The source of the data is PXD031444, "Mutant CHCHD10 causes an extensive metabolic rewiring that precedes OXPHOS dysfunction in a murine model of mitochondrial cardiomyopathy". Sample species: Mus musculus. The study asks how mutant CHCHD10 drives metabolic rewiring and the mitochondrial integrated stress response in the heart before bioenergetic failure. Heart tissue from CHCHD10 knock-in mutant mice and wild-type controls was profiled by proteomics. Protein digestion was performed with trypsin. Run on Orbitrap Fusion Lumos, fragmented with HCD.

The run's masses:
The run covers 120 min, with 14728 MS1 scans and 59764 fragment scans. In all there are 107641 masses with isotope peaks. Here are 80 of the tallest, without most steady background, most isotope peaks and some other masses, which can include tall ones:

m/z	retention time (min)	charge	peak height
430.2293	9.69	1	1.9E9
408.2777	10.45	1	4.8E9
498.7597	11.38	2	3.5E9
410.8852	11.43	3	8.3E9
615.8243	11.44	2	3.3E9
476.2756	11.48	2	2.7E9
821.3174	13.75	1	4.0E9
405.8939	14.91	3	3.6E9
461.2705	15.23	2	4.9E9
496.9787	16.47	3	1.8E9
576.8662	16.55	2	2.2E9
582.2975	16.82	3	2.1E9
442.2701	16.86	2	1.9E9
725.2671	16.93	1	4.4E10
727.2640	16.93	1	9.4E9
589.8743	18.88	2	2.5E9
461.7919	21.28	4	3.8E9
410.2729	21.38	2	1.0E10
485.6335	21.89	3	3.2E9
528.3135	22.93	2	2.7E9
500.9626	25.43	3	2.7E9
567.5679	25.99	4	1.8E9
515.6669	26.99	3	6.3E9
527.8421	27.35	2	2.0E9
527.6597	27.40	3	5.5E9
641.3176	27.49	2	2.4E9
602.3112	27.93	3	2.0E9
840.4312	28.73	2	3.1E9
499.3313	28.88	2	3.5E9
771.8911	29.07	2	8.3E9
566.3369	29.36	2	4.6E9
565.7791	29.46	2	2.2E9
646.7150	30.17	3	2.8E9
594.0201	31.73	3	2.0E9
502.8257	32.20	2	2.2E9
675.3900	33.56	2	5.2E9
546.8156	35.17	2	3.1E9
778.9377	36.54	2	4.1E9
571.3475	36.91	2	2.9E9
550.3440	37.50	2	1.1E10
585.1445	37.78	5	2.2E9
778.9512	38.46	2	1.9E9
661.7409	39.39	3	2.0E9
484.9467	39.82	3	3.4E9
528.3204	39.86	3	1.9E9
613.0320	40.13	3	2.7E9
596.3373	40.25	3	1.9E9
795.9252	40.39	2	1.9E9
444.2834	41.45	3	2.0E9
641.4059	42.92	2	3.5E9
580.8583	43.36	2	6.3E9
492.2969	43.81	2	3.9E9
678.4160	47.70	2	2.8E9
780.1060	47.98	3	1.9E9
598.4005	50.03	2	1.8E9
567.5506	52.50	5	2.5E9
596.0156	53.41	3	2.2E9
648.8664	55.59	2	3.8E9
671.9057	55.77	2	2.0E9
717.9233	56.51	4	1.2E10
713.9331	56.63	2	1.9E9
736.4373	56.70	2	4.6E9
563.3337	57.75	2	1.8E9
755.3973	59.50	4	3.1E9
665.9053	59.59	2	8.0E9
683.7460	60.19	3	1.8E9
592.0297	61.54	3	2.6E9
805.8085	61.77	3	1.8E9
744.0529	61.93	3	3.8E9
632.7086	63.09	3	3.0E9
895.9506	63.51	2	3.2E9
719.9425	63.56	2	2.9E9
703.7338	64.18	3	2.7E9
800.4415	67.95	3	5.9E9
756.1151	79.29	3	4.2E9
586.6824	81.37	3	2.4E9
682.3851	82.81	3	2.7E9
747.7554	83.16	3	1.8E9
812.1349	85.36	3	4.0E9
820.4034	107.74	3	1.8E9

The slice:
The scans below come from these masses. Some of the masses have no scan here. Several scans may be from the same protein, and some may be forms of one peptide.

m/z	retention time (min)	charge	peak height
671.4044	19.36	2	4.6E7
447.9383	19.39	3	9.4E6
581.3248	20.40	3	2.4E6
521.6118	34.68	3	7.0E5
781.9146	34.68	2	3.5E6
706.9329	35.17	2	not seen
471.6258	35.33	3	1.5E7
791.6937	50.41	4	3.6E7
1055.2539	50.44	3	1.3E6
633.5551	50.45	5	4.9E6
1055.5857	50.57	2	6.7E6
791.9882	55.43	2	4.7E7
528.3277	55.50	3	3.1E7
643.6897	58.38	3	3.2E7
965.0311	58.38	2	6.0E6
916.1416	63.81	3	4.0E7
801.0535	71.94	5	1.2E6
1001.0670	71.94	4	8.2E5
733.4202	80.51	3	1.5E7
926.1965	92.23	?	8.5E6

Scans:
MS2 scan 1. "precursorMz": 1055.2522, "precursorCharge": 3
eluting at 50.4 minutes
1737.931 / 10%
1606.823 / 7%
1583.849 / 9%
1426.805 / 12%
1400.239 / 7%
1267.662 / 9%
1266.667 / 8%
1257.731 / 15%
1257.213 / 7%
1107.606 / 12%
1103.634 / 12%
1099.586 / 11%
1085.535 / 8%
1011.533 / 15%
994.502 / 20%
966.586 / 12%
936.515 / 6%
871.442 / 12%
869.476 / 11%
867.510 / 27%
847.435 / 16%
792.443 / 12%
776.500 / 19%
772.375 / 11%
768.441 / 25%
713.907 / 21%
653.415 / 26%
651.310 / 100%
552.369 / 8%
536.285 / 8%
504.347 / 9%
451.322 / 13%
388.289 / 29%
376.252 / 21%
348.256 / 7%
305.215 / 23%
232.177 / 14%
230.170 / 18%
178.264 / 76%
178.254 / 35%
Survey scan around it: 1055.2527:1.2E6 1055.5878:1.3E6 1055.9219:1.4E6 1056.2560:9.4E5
Rank 1: (tmtpro)-AC(cam)DPVFK(tmtpro)PGPPTNAHVVDTTK(tmtpro), probability 99%
Fragment annotation:
intact tag: 305.22
a1: 348.26
b1: 376.25
y1: 451.32
b2: 536.29
y2: 552.37
b3: 651.31
y3: 653.42
b7^2+: 713.91
y4: 768.44
int PVFK(tmtpro): 776.50
y12^2+: 792.44
b5: 847.44
y5: 867.51
y14^2+: 869.48
y6: 966.59
b6: 994.50
b15^2+: 1099.59
y7: 1103.63
y18^2+: 1257.21
b7: 1426.81
y12: 1583.85
y14: 1737.93

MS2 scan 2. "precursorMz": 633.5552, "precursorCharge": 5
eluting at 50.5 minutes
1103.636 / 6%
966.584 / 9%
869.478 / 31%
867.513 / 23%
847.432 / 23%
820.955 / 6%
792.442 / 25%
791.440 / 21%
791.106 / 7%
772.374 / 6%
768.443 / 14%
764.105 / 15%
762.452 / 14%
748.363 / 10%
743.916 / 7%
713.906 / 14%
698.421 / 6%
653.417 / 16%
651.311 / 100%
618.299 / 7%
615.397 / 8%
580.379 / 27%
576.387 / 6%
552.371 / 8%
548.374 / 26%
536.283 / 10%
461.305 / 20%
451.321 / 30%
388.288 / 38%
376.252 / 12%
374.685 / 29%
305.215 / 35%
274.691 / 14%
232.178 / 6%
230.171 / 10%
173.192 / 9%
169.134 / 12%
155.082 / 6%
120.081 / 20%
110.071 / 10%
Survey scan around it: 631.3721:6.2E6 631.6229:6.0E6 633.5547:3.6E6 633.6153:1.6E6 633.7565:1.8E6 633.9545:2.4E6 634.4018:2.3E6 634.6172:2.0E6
The same neutral mass as scan 1, at another charge and at about the same time. The peaks in common include scan 1's y2, y3, y4, y5, y6, y7, y12^2+ and y14^2+.
Rank 1: (tmtpro)-AC(cam)DPVFK(tmtpro)PGPPTNAHVVDTTK(tmtpro), probability 99%
Fragment annotation:
imm H: 110.07
imm F: 120.08
int PG: 155.08
intact tag: 305.22
b1: 376.25
y1: 451.32
b2: 536.28
y2: 552.37
int FK(tmtpro): 580.38
int PPTNAH: 618.30
b3: 651.31
y3: 653.42
b7^2+: 713.91
y11^2+: 743.92
b4: 748.36
y4: 768.44
y12^2+: 792.44
y13^2+: 820.96
b5: 847.43
y5: 867.51
y14^2+: 869.48
y6: 966.58
y7: 1103.64

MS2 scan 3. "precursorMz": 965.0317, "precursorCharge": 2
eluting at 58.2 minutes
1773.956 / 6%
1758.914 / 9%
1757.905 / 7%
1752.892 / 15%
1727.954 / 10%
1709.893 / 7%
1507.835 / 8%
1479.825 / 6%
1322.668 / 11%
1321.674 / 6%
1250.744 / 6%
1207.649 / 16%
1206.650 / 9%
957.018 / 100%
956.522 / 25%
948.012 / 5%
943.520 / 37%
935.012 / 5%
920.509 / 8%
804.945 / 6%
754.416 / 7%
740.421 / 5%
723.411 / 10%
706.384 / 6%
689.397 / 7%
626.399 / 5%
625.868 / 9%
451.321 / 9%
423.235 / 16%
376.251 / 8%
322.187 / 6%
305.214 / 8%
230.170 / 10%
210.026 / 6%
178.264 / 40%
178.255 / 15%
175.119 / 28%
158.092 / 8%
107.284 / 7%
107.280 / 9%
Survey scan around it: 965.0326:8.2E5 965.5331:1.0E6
Rank 1: (tmtpro)-FRDTIVVNAGETFR, probability 90%
Fragment annotation:
y1-NH3: 158.09
y1: 175.12
intact tag: 305.21
y2: 322.19
y3: 423.24
b10^2+: 689.40
b3-NH3: 706.38
b3: 723.41
b5-NH3: 920.51
precursor-NH3^2+: 956.52
y11: 1206.65
y12: 1321.67

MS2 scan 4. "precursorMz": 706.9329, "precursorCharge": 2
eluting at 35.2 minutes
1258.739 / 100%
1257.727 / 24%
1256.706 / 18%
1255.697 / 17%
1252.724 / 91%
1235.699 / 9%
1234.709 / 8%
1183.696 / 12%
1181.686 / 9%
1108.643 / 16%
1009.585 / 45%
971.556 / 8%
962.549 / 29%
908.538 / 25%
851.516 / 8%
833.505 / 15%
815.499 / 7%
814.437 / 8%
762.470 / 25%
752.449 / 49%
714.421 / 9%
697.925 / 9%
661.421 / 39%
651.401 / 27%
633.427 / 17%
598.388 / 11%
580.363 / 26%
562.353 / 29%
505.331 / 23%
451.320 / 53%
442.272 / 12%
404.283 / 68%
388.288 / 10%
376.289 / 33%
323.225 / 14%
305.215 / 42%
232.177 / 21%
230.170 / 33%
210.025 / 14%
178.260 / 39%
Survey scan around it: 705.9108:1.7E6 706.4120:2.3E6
Rank 1: (tmtpro)-VTGVTAEK(tmtpro), probability 99%
Fragment annotation:
intact tag: 305.22
a1: 376.29
b1: 404.28
y1: 451.32
b2: 505.33
b3: 562.35
y2: 580.36
a4: 633.43
y3: 651.40
b4: 661.42
precursor-H2O^2+: 697.93
y4: 752.45
b5: 762.47
b6-H2O: 815.50
b6: 833.51
y5: 851.52
y6: 908.54
b7: 962.55
y7: 1009.59

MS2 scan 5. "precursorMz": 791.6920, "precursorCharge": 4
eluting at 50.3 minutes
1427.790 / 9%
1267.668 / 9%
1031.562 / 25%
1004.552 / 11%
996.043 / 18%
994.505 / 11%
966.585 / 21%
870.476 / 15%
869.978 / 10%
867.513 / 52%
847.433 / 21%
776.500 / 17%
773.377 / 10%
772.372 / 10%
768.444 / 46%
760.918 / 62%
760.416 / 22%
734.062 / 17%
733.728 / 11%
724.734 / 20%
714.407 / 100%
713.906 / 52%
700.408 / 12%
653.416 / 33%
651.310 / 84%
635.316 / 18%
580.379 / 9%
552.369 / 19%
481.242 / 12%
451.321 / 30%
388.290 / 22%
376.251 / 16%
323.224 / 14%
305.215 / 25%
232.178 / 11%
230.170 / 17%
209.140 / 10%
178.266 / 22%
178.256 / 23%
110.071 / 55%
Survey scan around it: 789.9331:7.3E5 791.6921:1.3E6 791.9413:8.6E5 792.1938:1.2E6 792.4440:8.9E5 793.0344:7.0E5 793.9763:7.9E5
The same neutral mass as scan 2, in a different charge state and at about the same time. Recurring here: that scan's b5, b7^2+, y1, y2, y3, y4, y5 and y6.
Rank 1: (tmtpro)-AC(cam)DPVFK(tmtpro)PGPPTNAHVVDTTK(tmtpro), probability 99%
Fragment annotation:
imm H: 110.07
intact tag: 305.22
b1: 376.25
y1: 451.32
int PPTNA: 481.24
y2: 552.37
int FK(tmtpro): 580.38
b3: 651.31
y3: 653.42
b7^2+: 713.91
y4: 768.44
int PVFK(tmtpro): 776.50
b5: 847.43
y5: 867.51
y6: 966.59
b6: 994.51

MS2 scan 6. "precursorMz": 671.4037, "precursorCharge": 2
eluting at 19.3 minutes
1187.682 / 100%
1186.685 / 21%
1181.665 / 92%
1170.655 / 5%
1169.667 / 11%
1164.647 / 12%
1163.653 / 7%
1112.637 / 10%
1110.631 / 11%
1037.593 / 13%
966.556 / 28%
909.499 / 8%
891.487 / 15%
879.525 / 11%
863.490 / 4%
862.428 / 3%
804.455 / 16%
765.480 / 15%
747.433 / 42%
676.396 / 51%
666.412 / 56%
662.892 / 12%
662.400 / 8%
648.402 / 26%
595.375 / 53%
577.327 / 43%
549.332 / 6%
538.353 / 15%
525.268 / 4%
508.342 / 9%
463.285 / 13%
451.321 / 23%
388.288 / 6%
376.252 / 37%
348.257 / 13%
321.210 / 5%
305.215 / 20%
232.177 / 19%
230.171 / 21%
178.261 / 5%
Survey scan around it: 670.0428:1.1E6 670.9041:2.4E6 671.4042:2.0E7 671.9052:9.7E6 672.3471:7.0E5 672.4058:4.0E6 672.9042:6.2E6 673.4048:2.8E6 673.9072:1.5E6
Rank 1: (tmtpro)-ASNVAGSK(tmtpro), probability 99%
Fragment annotation:
intact tag: 305.22
a1: 348.26
b1: 376.25
y1: 451.32
b2: 463.29
y2: 538.35
a3: 549.33
b3: 577.33
y3: 595.38
y4-H2O: 648.40
precursor-H2O^2+: 662.40
precursor-NH3^2+: 662.89
y4: 666.41
b4: 676.40
b5: 747.43
y5: 765.48
b6: 804.46
a7: 863.49
y6: 879.53
b7: 891.49
y7: 966.56

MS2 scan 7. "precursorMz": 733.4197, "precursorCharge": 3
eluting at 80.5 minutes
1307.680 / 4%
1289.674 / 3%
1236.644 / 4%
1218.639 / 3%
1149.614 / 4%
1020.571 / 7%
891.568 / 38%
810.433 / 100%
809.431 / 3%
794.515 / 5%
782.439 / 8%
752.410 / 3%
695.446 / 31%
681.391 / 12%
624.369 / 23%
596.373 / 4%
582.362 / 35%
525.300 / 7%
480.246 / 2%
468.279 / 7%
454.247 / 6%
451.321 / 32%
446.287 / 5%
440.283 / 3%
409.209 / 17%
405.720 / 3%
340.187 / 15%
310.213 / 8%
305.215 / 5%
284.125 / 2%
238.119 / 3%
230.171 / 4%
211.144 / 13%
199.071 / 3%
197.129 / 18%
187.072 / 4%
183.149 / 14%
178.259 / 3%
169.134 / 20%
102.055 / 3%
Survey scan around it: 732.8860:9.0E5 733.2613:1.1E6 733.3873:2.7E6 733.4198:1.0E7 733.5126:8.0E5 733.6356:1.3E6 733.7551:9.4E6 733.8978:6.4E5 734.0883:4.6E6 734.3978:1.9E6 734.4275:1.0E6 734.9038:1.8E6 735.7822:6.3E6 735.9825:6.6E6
Rank 1: (tmtpro)-YGVGEPLESAPVLMK(tmtpro), probability 99%
Fragment annotation:
imm E: 102.06
int PV-CO: 169.13
int PL-CO: 183.15
int GE: 187.07
int PV: 197.13
int PL: 211.14
int GEP: 284.13
intact tag: 305.22
int PVL: 310.21
int EPL: 340.19
a1: 440.28
y5^2+: 446.29
y1: 451.32
b1: 468.28
b2: 525.30
y2: 582.36
a3: 596.37
b3: 624.37
b4: 681.39
y3: 695.45
a5: 782.44
y4: 794.52
b5: 810.43
y5: 891.57
b7: 1020.57
b8: 1149.61
b9-H2O: 1218.64
b9: 1236.64
b10-H2O: 1289.67
b10: 1307.68

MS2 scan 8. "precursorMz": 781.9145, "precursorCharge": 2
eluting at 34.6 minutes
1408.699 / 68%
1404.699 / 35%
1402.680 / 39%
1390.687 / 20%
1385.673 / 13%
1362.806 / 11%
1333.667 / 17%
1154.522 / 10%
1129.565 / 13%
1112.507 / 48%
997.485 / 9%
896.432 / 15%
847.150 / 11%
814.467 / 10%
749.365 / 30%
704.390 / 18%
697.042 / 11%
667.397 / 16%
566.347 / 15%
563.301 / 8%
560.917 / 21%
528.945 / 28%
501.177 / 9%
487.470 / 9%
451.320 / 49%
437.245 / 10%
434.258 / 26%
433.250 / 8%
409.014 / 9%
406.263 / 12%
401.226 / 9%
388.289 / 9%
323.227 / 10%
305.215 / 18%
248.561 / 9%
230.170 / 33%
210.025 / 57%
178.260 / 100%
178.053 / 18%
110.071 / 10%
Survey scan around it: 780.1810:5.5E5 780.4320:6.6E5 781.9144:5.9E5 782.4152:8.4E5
Rank 1: (tmtpro)-EEGEFTDK(tmtpro), probability 99%
Fragment annotation:
intact tag: 305.22
a1: 406.26
b1: 434.26
y1: 451.32
b2: 563.30
y2: 566.35
y3: 667.40
b4: 749.37
y4: 814.47
b5: 896.43
b6: 997.49
b7: 1112.51
y7: 1129.57

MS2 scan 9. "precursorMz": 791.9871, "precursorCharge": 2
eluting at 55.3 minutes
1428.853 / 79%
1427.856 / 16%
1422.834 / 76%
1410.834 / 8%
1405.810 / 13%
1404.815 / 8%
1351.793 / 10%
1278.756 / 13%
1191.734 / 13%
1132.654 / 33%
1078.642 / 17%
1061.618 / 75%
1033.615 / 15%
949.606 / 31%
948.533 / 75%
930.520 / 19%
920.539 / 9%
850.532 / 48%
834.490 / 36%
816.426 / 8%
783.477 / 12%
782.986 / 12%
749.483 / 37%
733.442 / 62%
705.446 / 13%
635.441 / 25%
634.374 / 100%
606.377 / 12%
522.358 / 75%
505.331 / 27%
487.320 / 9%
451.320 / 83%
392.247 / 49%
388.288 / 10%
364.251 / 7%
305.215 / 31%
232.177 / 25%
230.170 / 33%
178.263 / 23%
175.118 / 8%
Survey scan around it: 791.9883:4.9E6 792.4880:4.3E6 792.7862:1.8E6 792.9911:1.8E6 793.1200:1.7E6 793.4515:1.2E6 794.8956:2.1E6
Rank 1: (tmtpro)-SLEVTNIAK(tmtpro), probability 99%
Fragment annotation:
intact tag: 305.22
a1: 364.25
b1: 392.25
y1: 451.32
b2-H2O: 487.32
b2: 505.33
y2: 522.36
a3: 606.38
b3: 634.37
y3: 635.44
a4: 705.45
b4: 733.44
y4: 749.48
precursor-H2O^2+: 782.99
precursor-NH3^2+: 783.48
b5: 834.49
y5: 850.53
a6: 920.54
b6-H2O: 930.52
b6: 948.53
y6: 949.61
b7: 1061.62
y7: 1078.64
b8: 1132.65
y8: 1191.73

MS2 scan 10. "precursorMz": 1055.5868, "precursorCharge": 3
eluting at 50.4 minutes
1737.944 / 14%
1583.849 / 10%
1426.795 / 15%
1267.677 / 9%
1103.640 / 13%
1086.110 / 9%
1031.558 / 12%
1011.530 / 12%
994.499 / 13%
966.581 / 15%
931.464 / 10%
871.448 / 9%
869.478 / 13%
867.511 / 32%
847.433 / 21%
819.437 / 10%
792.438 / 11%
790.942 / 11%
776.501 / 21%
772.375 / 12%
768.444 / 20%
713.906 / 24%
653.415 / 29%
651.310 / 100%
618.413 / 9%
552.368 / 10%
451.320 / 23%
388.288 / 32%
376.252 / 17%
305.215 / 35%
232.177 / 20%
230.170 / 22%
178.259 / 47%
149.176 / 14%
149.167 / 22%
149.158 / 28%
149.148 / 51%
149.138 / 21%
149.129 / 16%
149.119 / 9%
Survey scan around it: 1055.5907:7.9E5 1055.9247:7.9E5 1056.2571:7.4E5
Rank 1: (tmtpro)-AC(cam)DPVFK(tmtpro)PGPPTNAHVVDTTK(tmtpro) picked at isotope +1, probability 99%
Fragment annotation:
intact tag: 305.22
b1: 376.25
y1: 451.32
y2: 552.37
b3: 651.31
y3: 653.42
b7^2+: 713.91
y4: 768.44
int PVFK(tmtpro): 776.50
b9^2+: 790.94
y12^2+: 792.44
a5: 819.44
b5: 847.43
y5: 867.51
y14^2+: 869.48
y6: 966.58
b6: 994.50
y7: 1103.64
b7: 1426.80
y14: 1737.94

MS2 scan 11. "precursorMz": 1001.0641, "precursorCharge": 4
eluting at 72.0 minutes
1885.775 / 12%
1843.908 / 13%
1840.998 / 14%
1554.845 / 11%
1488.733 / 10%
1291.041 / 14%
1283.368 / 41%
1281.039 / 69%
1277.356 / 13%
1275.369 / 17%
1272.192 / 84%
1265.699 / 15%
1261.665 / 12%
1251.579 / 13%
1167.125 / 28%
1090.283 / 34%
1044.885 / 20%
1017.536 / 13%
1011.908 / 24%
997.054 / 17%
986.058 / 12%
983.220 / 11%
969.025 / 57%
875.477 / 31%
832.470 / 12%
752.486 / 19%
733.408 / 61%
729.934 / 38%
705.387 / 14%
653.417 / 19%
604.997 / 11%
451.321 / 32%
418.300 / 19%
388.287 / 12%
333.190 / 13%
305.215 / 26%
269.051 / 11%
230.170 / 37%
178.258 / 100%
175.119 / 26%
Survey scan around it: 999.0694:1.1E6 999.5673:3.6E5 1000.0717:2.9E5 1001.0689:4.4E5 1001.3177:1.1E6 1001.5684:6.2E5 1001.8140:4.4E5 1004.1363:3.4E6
Rank 1: (tmtpro)-LEADVHGK(tmtpro)PLPTIEWLRGDK(tmtpro)EIEESAR, probability 90%
Fragment annotation:
y1: 175.12
intact tag: 305.22
y3: 333.19
b1: 418.30
b8^2+: 729.93
b4: 733.41
b5: 832.47
y23^3+: 1090.28
y17^2+: 1167.13
y8: 1265.70
y19^2+: 1272.19

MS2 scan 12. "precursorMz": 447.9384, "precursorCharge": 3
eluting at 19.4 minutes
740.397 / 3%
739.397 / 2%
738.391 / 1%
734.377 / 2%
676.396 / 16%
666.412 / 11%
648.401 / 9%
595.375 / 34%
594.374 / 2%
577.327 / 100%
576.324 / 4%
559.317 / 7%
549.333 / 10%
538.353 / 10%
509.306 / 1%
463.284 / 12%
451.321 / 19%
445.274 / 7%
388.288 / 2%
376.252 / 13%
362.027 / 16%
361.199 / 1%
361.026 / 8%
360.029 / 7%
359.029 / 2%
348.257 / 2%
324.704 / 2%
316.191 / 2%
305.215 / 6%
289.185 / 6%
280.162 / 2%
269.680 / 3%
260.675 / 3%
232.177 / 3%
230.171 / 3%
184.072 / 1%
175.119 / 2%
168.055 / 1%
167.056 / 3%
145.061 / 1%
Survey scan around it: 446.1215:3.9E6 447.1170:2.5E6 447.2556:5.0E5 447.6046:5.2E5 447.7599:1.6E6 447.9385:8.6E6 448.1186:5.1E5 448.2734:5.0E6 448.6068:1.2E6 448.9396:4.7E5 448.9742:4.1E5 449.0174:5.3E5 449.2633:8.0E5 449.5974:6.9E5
The same neutral mass as scan 6, in a different charge state and at about the same time. The peaks in common include that scan's b1, b2, b3, b4, y1, y2, y3 and y4.
Rank 1: (tmtpro)-ASNVAGSK(tmtpro), probability 99%
Fragment annotation:
int GS: 145.06
y2-H2O^2+: 260.68
y2^2+: 269.68
y3-H2O^2+: 289.19
intact tag: 305.22
y4-H2O^2+: 324.70
a1: 348.26
b1: 376.25
b2-H2O: 445.27
y1: 451.32
b2: 463.28
y2: 538.35
a3: 549.33
b3-H2O: 559.32
b3: 577.33
y3: 595.38
y4-H2O: 648.40
y4: 666.41
b4: 676.40

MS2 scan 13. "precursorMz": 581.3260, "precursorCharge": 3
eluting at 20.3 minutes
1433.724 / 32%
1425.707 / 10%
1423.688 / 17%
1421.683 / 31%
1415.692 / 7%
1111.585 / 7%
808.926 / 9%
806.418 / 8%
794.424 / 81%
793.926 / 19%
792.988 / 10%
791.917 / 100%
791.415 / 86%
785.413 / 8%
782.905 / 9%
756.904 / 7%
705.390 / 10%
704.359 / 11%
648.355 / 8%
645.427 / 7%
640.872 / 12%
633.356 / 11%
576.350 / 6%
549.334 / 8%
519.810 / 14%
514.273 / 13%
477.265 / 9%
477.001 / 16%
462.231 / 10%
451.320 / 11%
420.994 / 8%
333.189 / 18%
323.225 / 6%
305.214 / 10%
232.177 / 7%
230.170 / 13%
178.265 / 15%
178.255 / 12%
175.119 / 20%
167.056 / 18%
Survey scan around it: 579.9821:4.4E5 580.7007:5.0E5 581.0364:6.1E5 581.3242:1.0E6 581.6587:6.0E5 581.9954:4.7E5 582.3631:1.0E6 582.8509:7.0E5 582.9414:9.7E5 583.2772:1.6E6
Rank 1: (tmtpro)-GDK(tmtpro)EIEESAR, probability 99%
Fragment annotation:
y1: 175.12
intact tag: 305.21
y3: 333.19
y4: 462.23
b2: 477.27
b4^2+: 519.81
b5^2+: 576.35
y8^2+: 633.36
b6^2+: 640.87
y6: 704.36
b7^2+: 705.39

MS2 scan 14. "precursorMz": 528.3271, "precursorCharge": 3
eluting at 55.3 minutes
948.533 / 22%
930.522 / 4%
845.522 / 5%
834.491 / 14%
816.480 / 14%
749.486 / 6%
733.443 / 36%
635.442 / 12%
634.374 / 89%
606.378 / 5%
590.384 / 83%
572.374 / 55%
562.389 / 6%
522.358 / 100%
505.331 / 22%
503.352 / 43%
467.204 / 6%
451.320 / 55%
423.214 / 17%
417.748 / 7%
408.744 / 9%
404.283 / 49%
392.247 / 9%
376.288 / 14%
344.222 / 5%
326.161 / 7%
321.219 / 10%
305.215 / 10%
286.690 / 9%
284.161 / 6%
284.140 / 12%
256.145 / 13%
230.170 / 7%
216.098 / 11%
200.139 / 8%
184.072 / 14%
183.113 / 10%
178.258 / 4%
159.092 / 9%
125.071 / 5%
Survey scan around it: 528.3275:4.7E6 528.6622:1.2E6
Same neutral mass as scan 9, in a different charge state and at about the same time. Recurring here: scan 9's b3, b4, b5, b6, y1, y2, y3 and y4.
Rank 1: (tmtpro)-SLEVTNIAK(tmtpro), probability 99%
Fragment annotation:
int TN: 216.10
intact tag: 305.22
b1: 392.25
y1: 451.32
b2: 505.33
y2: 522.36
a3: 606.38
b3: 634.37
y3: 635.44
b4: 733.44
y4: 749.49
b5-H2O: 816.48
b5: 834.49
b6-H2O: 930.52
b6: 948.53

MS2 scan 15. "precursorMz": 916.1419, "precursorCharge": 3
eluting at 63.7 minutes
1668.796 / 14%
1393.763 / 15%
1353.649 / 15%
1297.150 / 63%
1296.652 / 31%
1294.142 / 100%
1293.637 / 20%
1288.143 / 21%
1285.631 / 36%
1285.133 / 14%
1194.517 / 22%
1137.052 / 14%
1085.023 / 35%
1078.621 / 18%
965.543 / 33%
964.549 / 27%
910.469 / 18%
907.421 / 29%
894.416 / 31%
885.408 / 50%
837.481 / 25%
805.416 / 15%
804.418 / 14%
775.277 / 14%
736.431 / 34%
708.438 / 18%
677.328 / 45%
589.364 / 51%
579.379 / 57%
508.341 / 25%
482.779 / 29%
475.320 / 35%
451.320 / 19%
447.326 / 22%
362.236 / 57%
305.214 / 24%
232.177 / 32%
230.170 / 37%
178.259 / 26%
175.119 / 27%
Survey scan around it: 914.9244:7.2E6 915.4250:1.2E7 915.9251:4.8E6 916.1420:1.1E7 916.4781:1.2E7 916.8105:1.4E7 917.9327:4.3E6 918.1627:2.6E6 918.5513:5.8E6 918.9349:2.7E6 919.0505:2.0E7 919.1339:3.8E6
Rank 1: (tmtpro)-GINFTQLSIDNC(cam)DRNDAGK(tmtpro), probability 99%
Fragment annotation:
intact tag: 305.21
b1: 362.24
a2: 447.33
y1: 451.32
b2: 475.32
y6^2+: 482.78
y2: 508.34
y3: 579.38
b3: 589.36
y9^2+: 677.33
a4: 708.44
b4: 736.43
b5: 837.48
precursor-NH3^3+: 910.47
y6: 964.55
b6: 965.54
b7: 1078.62
y9: 1353.65
b10: 1393.76
y12: 1668.80

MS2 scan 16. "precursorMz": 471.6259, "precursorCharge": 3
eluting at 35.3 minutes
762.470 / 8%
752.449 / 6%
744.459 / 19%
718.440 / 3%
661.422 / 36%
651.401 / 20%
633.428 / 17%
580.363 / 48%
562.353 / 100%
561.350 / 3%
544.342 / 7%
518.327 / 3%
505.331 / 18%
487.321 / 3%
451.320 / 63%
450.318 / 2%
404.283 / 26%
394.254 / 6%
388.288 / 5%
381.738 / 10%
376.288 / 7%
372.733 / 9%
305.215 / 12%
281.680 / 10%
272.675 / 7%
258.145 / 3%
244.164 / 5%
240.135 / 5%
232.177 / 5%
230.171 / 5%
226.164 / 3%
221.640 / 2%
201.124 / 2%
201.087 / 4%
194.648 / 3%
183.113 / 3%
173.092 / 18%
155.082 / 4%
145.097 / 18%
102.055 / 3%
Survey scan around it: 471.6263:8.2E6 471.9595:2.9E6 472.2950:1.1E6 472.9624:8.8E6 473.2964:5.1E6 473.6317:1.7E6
Same neutral mass as scan 4, at another charge and at about the same time. Recurring here: that scan's b2, b3, b4, b5, y1, y2, y3 and y4.
Rank 1: (tmtpro)-VTGVTAEK(tmtpro), probability 99%
Fragment annotation:
imm E: 102.06
int TA-CO: 145.10
int TA-H2O: 155.08
int TA: 173.09
int VT-H2O: 183.11
int AE: 201.09
int VT: 201.12
y1^2+: 226.16
int TGV-H2O: 240.14
int TGV: 258.15
y2-H2O^2+: 281.68
intact tag: 305.22
a1: 376.29
b1: 404.28
y1: 451.32
b2-H2O: 487.32
b2: 505.33
b3-H2O: 544.34
b3: 562.35
y2: 580.36
a4: 633.43
y3: 651.40
b4: 661.42
b5-H2O: 744.46
y4: 752.45
b5: 762.47

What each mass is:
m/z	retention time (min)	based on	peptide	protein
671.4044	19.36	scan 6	(tmtpro)-ASNVAGSK(tmtpro)	Ttn
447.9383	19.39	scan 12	(tmtpro)-ASNVAGSK(tmtpro)	Ttn
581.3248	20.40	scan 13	(tmtpro)-GDK(tmtpro)EIEESAR	Ttn
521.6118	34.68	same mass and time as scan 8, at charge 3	(tmtpro)-EEGEFTDK(tmtpro)	Ttn
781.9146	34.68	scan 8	(tmtpro)-EEGEFTDK(tmtpro)	Ttn
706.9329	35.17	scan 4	(tmtpro)-VTGVTAEK(tmtpro)	Ttn
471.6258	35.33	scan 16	(tmtpro)-VTGVTAEK(tmtpro)	Ttn
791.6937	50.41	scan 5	(tmtpro)-AC(cam)DPVFK(tmtpro)PGPPTNAHVVDTTK(tmtpro)	Ttn
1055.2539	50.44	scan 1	(tmtpro)-AC(cam)DPVFK(tmtpro)PGPPTNAHVVDTTK(tmtpro)	Ttn
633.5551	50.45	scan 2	(tmtpro)-AC(cam)DPVFK(tmtpro)PGPPTNAHVVDTTK(tmtpro)	Ttn
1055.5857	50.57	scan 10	(tmtpro)-AC(cam)DPVFK(tmtpro)PGPPTNAHVVDTTK(tmtpro) picked at isotope +1	Ttn
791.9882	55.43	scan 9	(tmtpro)-SLEVTNIAK(tmtpro)	Ttn
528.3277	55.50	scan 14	(tmtpro)-SLEVTNIAK(tmtpro)	Ttn
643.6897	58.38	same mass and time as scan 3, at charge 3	(tmtpro)-FRDTIVVNAGETFR	Ttn
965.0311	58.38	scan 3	(tmtpro)-FRDTIVVNAGETFR	Ttn
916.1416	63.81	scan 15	(tmtpro)-GINFTQLSIDNC(cam)DRNDAGK(tmtpro)	Ttn
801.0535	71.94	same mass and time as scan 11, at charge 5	(tmtpro)-LEADVHGK(tmtpro)PLPTIEWLRGDK(tmtpro)EIEESAR	Ttn
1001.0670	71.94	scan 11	(tmtpro)-LEADVHGK(tmtpro)PLPTIEWLRGDK(tmtpro)EIEESAR	Ttn
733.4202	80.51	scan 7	(tmtpro)-YGVGEPLESAPVLMK(tmtpro)	Ttn
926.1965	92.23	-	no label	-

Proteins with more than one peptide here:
- Scans 1, 2, 3, 4, 5, 6, 7, 8, 9, 10, 11, 12, 13, 14, 15 and 16: 10 peptides of Titin (Ttn, A2ASS6). These scans cover residues 25420-25460, 25489-25496, 25517-25524, 25588-25602, 25613-25621, 25702-25722, 25850-25857 and 25863-25881 of its 35213 residues.